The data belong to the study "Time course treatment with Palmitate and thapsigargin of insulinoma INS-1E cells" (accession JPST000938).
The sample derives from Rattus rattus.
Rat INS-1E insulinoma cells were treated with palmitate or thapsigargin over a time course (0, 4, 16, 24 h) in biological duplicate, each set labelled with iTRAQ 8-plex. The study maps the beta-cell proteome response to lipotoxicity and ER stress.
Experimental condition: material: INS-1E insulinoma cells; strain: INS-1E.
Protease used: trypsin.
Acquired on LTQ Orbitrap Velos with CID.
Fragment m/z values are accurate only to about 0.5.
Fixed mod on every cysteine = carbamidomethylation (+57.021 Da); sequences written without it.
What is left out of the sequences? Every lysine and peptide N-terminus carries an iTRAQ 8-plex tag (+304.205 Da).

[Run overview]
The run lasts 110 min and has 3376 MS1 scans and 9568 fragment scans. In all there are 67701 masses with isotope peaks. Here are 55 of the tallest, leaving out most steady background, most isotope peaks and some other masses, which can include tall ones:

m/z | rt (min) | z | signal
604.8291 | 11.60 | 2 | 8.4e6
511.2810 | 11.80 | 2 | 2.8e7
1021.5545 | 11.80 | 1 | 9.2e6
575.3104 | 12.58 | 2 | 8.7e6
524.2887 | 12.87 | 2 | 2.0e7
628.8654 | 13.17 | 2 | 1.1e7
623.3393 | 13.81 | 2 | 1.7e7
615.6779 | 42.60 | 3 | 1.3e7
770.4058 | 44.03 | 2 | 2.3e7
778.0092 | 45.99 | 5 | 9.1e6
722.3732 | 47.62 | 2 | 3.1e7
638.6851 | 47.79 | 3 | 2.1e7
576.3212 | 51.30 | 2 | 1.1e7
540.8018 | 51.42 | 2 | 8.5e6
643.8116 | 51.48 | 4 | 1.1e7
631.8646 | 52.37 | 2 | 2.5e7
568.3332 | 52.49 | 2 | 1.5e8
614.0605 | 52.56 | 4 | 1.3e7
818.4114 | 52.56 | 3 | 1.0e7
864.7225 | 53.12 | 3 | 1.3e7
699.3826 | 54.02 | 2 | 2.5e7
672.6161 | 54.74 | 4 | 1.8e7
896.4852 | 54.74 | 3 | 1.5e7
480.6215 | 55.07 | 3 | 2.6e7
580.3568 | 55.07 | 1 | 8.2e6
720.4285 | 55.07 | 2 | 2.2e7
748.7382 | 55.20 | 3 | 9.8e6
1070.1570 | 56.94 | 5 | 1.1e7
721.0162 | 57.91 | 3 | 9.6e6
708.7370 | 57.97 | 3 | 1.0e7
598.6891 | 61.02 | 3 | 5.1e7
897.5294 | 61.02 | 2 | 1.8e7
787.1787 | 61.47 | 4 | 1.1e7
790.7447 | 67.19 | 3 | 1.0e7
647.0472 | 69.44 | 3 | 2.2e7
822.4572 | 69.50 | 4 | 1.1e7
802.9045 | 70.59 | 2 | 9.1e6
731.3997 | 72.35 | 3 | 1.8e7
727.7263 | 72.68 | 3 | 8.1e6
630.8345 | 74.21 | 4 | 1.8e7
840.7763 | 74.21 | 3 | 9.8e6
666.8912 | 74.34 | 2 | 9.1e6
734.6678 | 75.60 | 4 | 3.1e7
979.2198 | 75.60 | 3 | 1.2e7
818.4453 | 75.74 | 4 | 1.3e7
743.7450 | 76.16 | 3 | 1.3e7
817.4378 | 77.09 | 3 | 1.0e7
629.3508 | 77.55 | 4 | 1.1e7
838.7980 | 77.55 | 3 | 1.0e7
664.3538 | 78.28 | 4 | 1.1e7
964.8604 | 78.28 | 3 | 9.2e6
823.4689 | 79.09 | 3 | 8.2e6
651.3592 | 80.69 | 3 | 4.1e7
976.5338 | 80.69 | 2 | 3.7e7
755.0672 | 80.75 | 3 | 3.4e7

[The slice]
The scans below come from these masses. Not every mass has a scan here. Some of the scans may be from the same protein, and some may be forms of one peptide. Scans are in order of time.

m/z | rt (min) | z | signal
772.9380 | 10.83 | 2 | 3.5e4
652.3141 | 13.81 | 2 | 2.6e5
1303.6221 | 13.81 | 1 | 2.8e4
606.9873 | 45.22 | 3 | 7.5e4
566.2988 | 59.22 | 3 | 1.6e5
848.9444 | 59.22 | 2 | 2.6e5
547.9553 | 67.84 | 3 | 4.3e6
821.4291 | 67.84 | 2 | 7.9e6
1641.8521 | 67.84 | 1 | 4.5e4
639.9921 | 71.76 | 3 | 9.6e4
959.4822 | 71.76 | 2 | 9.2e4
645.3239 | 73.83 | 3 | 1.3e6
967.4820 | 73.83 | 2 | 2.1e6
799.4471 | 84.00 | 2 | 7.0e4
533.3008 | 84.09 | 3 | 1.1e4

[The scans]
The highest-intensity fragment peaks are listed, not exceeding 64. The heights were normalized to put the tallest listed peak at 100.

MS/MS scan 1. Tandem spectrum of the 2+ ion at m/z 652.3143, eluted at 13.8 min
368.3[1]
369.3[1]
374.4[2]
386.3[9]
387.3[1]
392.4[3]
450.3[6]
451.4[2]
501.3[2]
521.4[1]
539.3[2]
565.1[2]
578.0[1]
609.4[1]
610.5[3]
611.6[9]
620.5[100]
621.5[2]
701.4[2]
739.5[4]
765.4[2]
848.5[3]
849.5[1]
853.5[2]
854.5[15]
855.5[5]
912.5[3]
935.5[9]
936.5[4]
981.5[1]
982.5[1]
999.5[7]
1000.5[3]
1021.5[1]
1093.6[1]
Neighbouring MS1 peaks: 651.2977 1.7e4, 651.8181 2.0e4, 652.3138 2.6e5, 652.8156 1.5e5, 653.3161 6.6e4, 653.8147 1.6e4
Suggested sequence: SFAEDQM[+15.9949]R
Confidence: 99%
From: Spectrin repeat containing nuclear envelope protein 1 (Syne1, A0ABK0LBQ4, Rattus norvegicus)
Assignments:
  374.4 y6-H2O++
  392.4 b1
  450.3 y3
  451.4 y3 isotope
  610.5 b3
  739.5 b4
  854.5 b5
  855.5 b5 isotope
  912.5 y7
  982.5 b6

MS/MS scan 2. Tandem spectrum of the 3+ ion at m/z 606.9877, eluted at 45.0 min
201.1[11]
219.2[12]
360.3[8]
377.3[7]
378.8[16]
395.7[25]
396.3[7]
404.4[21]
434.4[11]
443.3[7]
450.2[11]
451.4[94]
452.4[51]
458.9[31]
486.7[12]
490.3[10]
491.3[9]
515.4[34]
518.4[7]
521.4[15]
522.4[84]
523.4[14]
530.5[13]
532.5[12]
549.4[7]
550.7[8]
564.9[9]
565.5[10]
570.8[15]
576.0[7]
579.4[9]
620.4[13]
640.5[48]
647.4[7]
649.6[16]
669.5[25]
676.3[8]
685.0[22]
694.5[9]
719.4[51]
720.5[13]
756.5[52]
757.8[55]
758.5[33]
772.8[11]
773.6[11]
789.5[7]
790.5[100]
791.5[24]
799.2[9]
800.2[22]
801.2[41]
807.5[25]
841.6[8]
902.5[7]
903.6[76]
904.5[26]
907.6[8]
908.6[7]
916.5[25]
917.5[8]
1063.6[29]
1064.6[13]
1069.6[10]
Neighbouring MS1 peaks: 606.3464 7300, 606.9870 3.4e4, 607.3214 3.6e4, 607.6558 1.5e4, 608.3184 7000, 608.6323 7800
Suggested sequence: EDAVALCSM[+15.9949]AK
Confidence: 99%
From: Isobutyryl-CoA dehydrogenase, mitochondrial (Acad8, A0A8I5ZQL5, Rattus norvegicus)
Assignments:
  378.8 y4++
  434.4 b1
  443.3 b6-H2O++
  451.4 y1
  458.9 y5++
  515.4 y6++
  521.4 a2
  522.4 y2
  523.4 y2 isotope
  532.5 b7++
  549.4 b2
  576.0 b8++
  620.4 b3
  640.5 b9-H2O++
  649.6 b9++
  669.5 y3
  719.4 b4
  720.5 b4 isotope
  756.5 y4
  790.5 b5
  791.5 b5 isotope
  903.6 b6
  904.5 b6 isotope
  916.5 y5
  917.5 y5 isotope
  1063.6 b7
  1064.6 b7 isotope

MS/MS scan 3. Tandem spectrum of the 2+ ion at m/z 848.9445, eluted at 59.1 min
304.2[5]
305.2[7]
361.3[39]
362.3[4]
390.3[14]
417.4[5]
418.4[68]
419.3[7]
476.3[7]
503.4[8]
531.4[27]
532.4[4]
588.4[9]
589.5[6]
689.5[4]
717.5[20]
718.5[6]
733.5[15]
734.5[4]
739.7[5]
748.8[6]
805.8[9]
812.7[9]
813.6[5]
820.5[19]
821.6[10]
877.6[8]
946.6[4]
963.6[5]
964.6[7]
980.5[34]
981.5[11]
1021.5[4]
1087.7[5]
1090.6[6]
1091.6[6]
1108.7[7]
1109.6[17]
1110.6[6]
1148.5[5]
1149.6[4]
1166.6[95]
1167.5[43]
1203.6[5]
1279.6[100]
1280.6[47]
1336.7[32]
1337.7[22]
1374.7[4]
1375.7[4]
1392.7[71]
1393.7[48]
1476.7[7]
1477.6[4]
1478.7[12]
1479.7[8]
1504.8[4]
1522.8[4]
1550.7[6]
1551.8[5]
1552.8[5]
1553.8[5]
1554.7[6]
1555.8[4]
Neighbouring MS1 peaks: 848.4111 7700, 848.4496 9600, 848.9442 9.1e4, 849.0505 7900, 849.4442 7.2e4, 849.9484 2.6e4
Suggested sequence: LLGECSGSIDSVR
Confidence: 99%
From: Spectrin repeat containing nuclear envelope protein 1 (Syne1, A0ABK0LBQ4, Rattus norvegicus)
Assignments:
  361.3 y3
  362.3 y3 isotope
  390.3 a1
  418.4 b1
  419.3 b1 isotope
  476.3 y4
  503.4 a2
  531.4 b2
  532.4 b2 isotope
  588.4 b3
  689.5 a4
  717.5 b4
  718.5 b4 isotope
  733.5 y7
  734.5 y7 isotope
  820.5 y8
  821.6 y8 isotope
  877.6 b5
  946.6 b6-H2O
  963.6 y9-NH3
  964.6 b6
  980.5 y9
  981.5 y9 isotope
  1021.5 b7
  1090.6 b8-H2O
  1091.6 y10-H2O
  1108.7 b8
  1109.6 y10
  1110.6 y10 isotope
  1148.5 y11-H2O
  1166.6 y11
  1167.5 y11 isotope
  1279.6 y12
  1280.6 y12 isotope
  1336.7 b10
  1337.7 b10 isotope
  1504.8 b12-H2O
  1522.8 b12

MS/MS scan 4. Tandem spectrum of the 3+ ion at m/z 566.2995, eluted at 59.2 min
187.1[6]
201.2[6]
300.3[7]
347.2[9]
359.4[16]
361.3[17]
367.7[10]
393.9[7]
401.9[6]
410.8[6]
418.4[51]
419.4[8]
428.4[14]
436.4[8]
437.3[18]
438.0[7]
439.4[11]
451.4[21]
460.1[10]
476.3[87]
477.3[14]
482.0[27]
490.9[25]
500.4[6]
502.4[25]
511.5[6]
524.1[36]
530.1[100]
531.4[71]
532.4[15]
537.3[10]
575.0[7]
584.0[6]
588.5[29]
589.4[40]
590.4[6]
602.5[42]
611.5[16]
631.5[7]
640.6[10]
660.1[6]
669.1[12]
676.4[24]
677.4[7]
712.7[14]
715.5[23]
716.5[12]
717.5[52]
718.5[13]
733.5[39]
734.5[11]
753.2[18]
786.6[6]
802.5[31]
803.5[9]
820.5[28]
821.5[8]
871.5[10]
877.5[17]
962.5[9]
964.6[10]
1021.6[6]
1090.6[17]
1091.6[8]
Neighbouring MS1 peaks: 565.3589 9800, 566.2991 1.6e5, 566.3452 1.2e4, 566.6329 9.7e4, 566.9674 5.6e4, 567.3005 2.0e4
The same neutral mass as scan 3, in a different charge state and at about the same time. Recurring here: that scan's b4, b5, b6, b7, y3, y4, y7 and y8.
Suggested sequence: LLGECSGSIDSVR
Confidence: 99%
From: Spectrin repeat containing nuclear envelope protein 1 (Syne1, A0ABK0LBQ4, Rattus norvegicus)
Assignments:
  361.3 y3
  367.7 y7++
  401.9 y8-H2O++
  410.8 y8++
  418.4 b1
  419.4 b1 isotope
  476.3 y4
  477.3 y4 isotope
  490.9 y9++
  502.4 b7-H2O++
  511.5 b7++
  531.4 b2
  532.4 b2 isotope
  575.0 y11-H2O++
  584.0 y11++
  588.5 b3
  589.4 y5
  590.4 y5 isotope
  602.5 b9-H2O++
  611.5 b9++
  631.5 y12-H2O++
  640.6 y12++
  660.1 b10-H2O++
  669.1 b10++
  676.4 y6
  677.4 y6 isotope
  712.7 b11++
  715.5 y7-H2O
  716.5 y7-H2O isotope
  717.5 b4
  718.5 b4 isotope
  733.5 y7
  734.5 y7 isotope
  753.2 b12-H2O++
  820.5 y8
  821.5 y8 isotope
  877.5 b5
  962.5 y9-H2O
  964.6 b6
  1021.6 b7
  1090.6 b8-H2O
  1091.6 b8-H2O isotope

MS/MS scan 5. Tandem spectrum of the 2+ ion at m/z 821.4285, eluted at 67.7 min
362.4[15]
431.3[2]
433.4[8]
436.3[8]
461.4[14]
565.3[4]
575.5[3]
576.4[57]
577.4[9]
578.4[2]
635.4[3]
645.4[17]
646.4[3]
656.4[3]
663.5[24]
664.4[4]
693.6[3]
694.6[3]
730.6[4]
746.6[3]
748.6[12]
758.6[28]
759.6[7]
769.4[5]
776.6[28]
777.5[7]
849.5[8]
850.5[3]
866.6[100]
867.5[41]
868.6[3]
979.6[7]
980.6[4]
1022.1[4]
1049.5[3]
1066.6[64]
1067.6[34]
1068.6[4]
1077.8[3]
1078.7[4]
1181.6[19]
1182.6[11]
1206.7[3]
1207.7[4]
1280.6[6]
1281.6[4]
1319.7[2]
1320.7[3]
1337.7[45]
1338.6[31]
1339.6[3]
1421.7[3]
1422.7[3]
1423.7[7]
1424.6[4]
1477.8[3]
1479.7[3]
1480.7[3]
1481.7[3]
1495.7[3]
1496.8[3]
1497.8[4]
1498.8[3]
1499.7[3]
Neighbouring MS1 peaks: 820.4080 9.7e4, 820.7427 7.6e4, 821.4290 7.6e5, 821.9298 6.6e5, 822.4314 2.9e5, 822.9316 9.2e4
Suggested sequence: GVDSIPGFEFNR
Confidence: 99%
From: Aminopeptidase B (Rnpep, O09175, Rattus norvegicus)
Assignments:
  362.4 b1
  433.4 a2
  436.3 y3
  461.4 b2
  565.3 y4
  576.4 b3
  577.4 b3 isotope
  635.4 a4
  645.4 b4-H2O
  663.5 b4
  664.4 b4 isotope
  748.6 a5
  758.6 b5-H2O
  759.6 b5-H2O isotope
  769.4 y6
  776.6 b5
  777.5 b5 isotope
  849.5 y7-NH3
  850.5 y7-NH3 isotope
  866.6 y7
  867.5 y7 isotope
  979.6 y8
  980.6 y8 isotope
  1049.5 y9-NH3
  1066.6 y9
  1067.6 y9 isotope
  1077.8 b8
  1181.6 y10
  1182.6 y10 isotope
  1206.7 b9

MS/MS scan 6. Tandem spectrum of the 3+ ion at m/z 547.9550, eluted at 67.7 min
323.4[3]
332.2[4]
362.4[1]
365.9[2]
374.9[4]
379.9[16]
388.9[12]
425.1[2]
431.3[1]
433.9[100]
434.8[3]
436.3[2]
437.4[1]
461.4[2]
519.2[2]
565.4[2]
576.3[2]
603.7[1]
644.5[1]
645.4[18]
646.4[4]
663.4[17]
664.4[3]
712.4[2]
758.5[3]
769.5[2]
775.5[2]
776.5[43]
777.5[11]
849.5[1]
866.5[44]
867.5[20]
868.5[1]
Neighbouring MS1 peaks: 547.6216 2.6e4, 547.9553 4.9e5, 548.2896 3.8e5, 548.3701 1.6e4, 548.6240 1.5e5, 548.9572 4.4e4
Same neutral mass as scan 5, in a different charge state and at about the same time. The peaks in common include that scan's b2, b4, b5, y3, y4, y6 and y7.
Suggested sequence: GVDSIPGFEFNR
Confidence: 99%
From: Aminopeptidase B (Rnpep, O09175, Rattus norvegicus)
Assignments:
  388.9 b5++
  433.9 y7++
  436.3 y3
  461.4 b2
  565.4 y4
  645.4 b4-H2O
  646.4 b4-H2O isotope
  663.4 b4
  664.4 b4 isotope
  712.4 y5
  758.5 b5-H2O
  769.5 y6
  776.5 b5
  777.5 b5 isotope
  866.5 y7
  867.5 y7 isotope

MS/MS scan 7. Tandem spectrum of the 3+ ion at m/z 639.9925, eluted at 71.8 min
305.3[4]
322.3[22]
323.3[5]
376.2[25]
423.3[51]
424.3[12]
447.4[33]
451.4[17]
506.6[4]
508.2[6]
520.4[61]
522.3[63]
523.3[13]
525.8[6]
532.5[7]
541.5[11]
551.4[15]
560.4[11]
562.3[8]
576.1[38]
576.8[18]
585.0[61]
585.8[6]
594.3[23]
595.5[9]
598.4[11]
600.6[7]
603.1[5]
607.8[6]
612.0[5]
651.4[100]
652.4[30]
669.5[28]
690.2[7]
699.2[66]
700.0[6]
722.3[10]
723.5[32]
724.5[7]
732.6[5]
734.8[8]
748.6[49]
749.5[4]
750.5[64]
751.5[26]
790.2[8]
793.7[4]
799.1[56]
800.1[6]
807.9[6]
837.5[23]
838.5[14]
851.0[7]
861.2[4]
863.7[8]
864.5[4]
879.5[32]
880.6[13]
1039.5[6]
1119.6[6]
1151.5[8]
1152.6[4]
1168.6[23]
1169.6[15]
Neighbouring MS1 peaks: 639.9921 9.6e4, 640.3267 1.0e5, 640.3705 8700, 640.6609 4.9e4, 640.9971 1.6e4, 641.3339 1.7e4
Suggested sequence: AAFENW[+15.9949]EVEVTFR
Confidence: 90%
From: Protein ERGIC-53 (Lman1, Q62902, Rattus norvegicus)
Assignments:
  305.3 y2-NH3
  322.3 y2
  376.2 b1 or y6++
  423.3 y3
  424.3 y3 isotope
  447.4 b2
  520.4 b6++
  522.3 y4
  523.3 y4 isotope
  541.5 y8++
  576.1 b7-H2O++
  585.0 b7++
  594.3 b3
  595.5 b3 isotope
  598.4 y9++
  651.4 y5
  652.4 y5 isotope
  699.2 b9++
  723.5 b4
  724.5 b4 isotope
  748.6 b10++
  750.5 y6
  751.5 y6 isotope
  799.1 b11++
  837.5 b5
  838.5 b5 isotope
  863.7 b12-H2O++
  879.5 y7
  880.6 y7 isotope
  1039.5 b6
  1168.6 b7
  1169.6 b7 isotope

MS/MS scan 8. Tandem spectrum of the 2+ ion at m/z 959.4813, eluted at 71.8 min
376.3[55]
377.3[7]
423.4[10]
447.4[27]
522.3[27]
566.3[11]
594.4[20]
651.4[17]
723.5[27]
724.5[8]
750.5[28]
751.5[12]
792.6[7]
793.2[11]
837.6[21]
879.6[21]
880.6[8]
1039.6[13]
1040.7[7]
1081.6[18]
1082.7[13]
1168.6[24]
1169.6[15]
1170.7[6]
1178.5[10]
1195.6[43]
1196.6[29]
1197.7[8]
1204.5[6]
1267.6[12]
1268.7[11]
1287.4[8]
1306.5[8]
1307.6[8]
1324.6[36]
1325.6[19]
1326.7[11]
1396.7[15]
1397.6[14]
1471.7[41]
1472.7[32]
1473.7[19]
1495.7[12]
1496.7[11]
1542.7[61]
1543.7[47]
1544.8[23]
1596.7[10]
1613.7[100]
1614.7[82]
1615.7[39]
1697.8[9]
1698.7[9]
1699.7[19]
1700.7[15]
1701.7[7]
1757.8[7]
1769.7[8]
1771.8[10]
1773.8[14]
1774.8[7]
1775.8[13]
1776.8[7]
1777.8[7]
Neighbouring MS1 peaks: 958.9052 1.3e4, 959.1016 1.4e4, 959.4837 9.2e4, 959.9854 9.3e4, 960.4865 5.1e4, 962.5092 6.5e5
Same neutral mass as scan 7, in a different charge state and at about the same time. The peaks in common include scan 7's b5, b6, b7, y3, y4, y5, y6 and y7.
Suggested sequence: AAFENW[+15.9949]EVEVTFR
Confidence: 90%
From: Protein ERGIC-53 (Lman1, Q62902, Rattus norvegicus)
Assignments:
  376.3 b1
  377.3 b1 isotope
  423.4 y3
  447.4 b2
  522.3 y4
  566.3 a3
  594.4 b3
  651.4 y5
  723.5 b4
  724.5 b4 isotope
  750.5 y6
  751.5 y6 isotope
  837.6 b5
  879.6 y7
  880.6 y7 isotope
  1039.6 b6
  1040.7 b6 isotope
  1081.6 y8
  1082.7 y8 isotope
  1168.6 b7
  1169.6 b7 isotope
  1178.5 y9-NH3
  1195.6 y9
  1196.6 y9 isotope
  1267.6 b8
  1268.7 b8 isotope
  1307.6 y10-NH3
  1324.6 y10
  1325.6 y10 isotope
  1396.7 b9
  1397.6 b9 isotope
  1471.7 y11
  1472.7 y11 isotope
  1495.7 b10
  1496.7 b10 isotope
  1542.7 y12
  1543.7 y12 isotope
  1596.7 b11

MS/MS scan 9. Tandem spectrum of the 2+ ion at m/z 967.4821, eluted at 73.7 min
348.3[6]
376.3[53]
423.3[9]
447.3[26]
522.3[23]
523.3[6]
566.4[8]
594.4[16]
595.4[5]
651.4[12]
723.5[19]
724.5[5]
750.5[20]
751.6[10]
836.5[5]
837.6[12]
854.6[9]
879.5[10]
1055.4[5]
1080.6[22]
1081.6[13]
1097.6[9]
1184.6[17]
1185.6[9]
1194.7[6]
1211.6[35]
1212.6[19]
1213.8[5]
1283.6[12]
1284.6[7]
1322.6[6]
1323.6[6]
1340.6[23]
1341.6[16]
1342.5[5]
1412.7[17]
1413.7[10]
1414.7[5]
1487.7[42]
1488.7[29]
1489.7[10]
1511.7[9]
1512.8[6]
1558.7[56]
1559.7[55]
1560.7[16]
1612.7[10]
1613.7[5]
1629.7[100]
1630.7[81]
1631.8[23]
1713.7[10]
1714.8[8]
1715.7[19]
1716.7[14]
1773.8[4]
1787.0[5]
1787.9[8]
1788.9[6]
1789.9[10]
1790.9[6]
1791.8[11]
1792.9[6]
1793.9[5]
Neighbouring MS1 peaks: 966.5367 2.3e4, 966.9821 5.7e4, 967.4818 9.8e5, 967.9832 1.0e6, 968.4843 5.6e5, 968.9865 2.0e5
Against scan 7, this peptide measures about 15.99 Da heavier. The peaks in common include that scan's b3, b4, b5, y3, y4, y5, y6 and y7. Moved by the same mass: that scan's b6 to 1055.4, b7 to 1184.6.
Suggested sequence: AAFENW[+31.9898]EVEVTFR
Confidence: 90%
From: Protein ERGIC-53 (Lman1, Q62902, Rattus norvegicus)
Assignments:
  348.3 a1
  376.3 b1
  423.3 y3
  447.3 b2
  522.3 y4
  523.3 y4 isotope
  566.4 a3
  594.4 b3
  595.4 b3 isotope
  651.4 y5
  723.5 b4
  724.5 b4 isotope
  750.5 y6
  751.6 y6 isotope
  837.6 b5
  879.5 y7
  1055.4 b6
  1080.6 y8-NH3
  1081.6 y8-NH3 isotope
  1097.6 y8
  1184.6 b7
  1185.6 b7 isotope
  1194.7 y9-NH3
  1211.6 y9
  1212.6 y9 isotope
  1283.6 b8
  1284.6 b8 isotope
  1322.6 y10-H2O
  1340.6 y10
  1341.6 y10 isotope
  1412.7 b9
  1413.7 b9 isotope
  1487.7 y11
  1488.7 y11 isotope
  1511.7 b10
  1512.8 b10 isotope
  1558.7 y12
  1559.7 y12 isotope
  1612.7 b11
  1613.7 b11 isotope

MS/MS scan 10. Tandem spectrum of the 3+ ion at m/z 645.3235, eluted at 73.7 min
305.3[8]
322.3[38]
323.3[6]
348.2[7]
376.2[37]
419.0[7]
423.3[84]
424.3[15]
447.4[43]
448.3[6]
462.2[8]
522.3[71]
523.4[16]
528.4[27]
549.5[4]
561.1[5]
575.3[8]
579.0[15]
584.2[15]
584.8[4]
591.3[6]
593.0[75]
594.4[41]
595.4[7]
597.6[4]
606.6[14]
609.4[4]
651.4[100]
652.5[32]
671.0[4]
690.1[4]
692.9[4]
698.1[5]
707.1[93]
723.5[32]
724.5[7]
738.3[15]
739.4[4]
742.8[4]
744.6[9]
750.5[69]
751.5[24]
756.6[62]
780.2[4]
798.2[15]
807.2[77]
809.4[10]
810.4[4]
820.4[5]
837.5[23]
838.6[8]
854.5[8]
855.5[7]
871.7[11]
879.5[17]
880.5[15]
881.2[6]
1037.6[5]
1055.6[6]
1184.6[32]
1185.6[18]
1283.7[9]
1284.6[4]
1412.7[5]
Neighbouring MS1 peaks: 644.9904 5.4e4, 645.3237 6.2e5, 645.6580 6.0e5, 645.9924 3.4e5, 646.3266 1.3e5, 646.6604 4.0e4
Same neutral mass as scan 9, at another charge and at about the same time. The peaks in common include that scan's b7, b8, b9, y3, y4, y5, y6 and y7.
Suggested sequence: AAFENW[+31.9898]EVEVTFR
Confidence: 90%
From: Protein ERGIC-53 (Lman1, Q62902, Rattus norvegicus)
Assignments:
  305.3 y2-NH3
  322.3 y2
  348.2 a1
  423.3 y3
  424.3 y3 isotope
  447.4 b2
  448.3 b2 isotope
  522.3 y4
  523.4 y4 isotope
  528.4 b6++
  549.5 y8++
  593.0 b7++
  594.4 b3
  595.4 b3 isotope
  606.6 y9++
  651.4 y5
  652.5 y5 isotope
  671.0 y10++
  707.1 b9++
  723.5 b4
  724.5 b4 isotope
  744.6 y11++
  750.5 y6
  751.5 y6 isotope
  756.6 b10++
  780.2 y12++
  798.2 b11-H2O++
  807.2 b11++
  809.4 a5
  820.4 b5-NH3
  837.5 b5
  838.6 b5 isotope
  871.7 b12-H2O++
  879.5 y7
  1037.6 b6-H2O
  1055.6 b6
  1184.6 b7
  1185.6 b7 isotope
  1283.7 b8
  1284.6 b8 isotope
  1412.7 b9

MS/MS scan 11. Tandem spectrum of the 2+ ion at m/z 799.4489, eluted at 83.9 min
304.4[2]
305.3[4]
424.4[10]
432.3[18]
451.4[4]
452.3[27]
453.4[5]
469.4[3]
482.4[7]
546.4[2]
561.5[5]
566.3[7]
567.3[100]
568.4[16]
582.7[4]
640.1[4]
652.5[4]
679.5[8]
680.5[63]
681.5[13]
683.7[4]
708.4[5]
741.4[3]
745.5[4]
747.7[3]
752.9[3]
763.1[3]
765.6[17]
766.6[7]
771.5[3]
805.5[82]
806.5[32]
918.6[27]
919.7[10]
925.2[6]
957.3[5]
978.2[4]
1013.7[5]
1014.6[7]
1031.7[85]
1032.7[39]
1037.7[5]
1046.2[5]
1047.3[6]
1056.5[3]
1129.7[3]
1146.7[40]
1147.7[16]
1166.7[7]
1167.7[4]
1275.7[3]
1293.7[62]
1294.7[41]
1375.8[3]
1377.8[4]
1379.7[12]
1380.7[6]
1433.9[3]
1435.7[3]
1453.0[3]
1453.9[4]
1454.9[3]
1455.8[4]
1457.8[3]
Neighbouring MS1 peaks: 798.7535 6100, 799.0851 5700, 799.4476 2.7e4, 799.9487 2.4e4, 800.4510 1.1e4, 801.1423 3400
Suggested sequence: FDLIPFESLGR
Confidence: 99%
From: WWC family member 3 (Wwc3, M0R8P6, Rattus norvegicus)
Assignments:
  424.4 a1
  432.3 y4
  452.3 b1
  453.4 b1 isotope
  561.5 y5
  567.3 b2
  568.4 b2 isotope
  652.5 a3
  680.5 b3
  681.5 b3 isotope
  708.4 y6
  765.6 a4
  805.5 y7
  806.5 y7 isotope
  918.6 y8
  919.7 y8 isotope
  1013.7 y9-H2O
  1014.6 y9-NH3
  1031.7 y9
  1032.7 y9 isotope
  1037.7 b6
  1129.7 y10-NH3
  1146.7 y10
  1147.7 y10 isotope
  1166.7 b7
  1167.7 b7 isotope

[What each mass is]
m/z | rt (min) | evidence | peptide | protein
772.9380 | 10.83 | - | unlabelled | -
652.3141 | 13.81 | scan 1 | SFAEDQM[+15.9949]R | Syne1
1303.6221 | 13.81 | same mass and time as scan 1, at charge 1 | SFAEDQM[+15.9949]R | Syne1
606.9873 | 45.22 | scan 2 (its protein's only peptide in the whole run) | EDAVALCSM[+15.9949]AK | Acad8 (rests on one peptide)
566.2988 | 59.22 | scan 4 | LLGECSGSIDSVR | Syne1
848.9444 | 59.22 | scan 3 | LLGECSGSIDSVR | Syne1
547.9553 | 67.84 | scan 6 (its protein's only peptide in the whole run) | GVDSIPGFEFNR | Rnpep (rests on one peptide)
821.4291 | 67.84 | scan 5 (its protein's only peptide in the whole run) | GVDSIPGFEFNR | Rnpep (rests on one peptide)
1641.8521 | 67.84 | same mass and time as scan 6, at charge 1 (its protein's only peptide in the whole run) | GVDSIPGFEFNR | Rnpep (rests on one peptide)
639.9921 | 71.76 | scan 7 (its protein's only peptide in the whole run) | AAFENW[+15.9949]EVEVTFR | Lman1 (rests on one peptide)
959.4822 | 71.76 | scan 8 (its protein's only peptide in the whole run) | AAFENW[+15.9949]EVEVTFR | Lman1 (rests on one peptide)
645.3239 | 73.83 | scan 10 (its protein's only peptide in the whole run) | AAFENW[+31.9898]EVEVTFR | Lman1 (rests on one peptide)
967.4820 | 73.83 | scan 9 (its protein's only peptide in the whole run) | AAFENW[+31.9898]EVEVTFR | Lman1 (rests on one peptide)
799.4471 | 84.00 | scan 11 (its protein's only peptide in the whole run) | FDLIPFESLGR | Wwc3 (rests on one peptide)
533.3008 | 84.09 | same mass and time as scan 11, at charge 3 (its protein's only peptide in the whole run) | FDLIPFESLGR | Wwc3 (rests on one peptide)

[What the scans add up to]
- Scans 1, 3 and 4: 2 peptides of Spectrin repeat containing nuclear envelope protein 1 (Syne1, A0ABK0LBQ4, Rattus norvegicus). These scans cover residues 6277-6284 and 8362-8374 of its 8717 residues.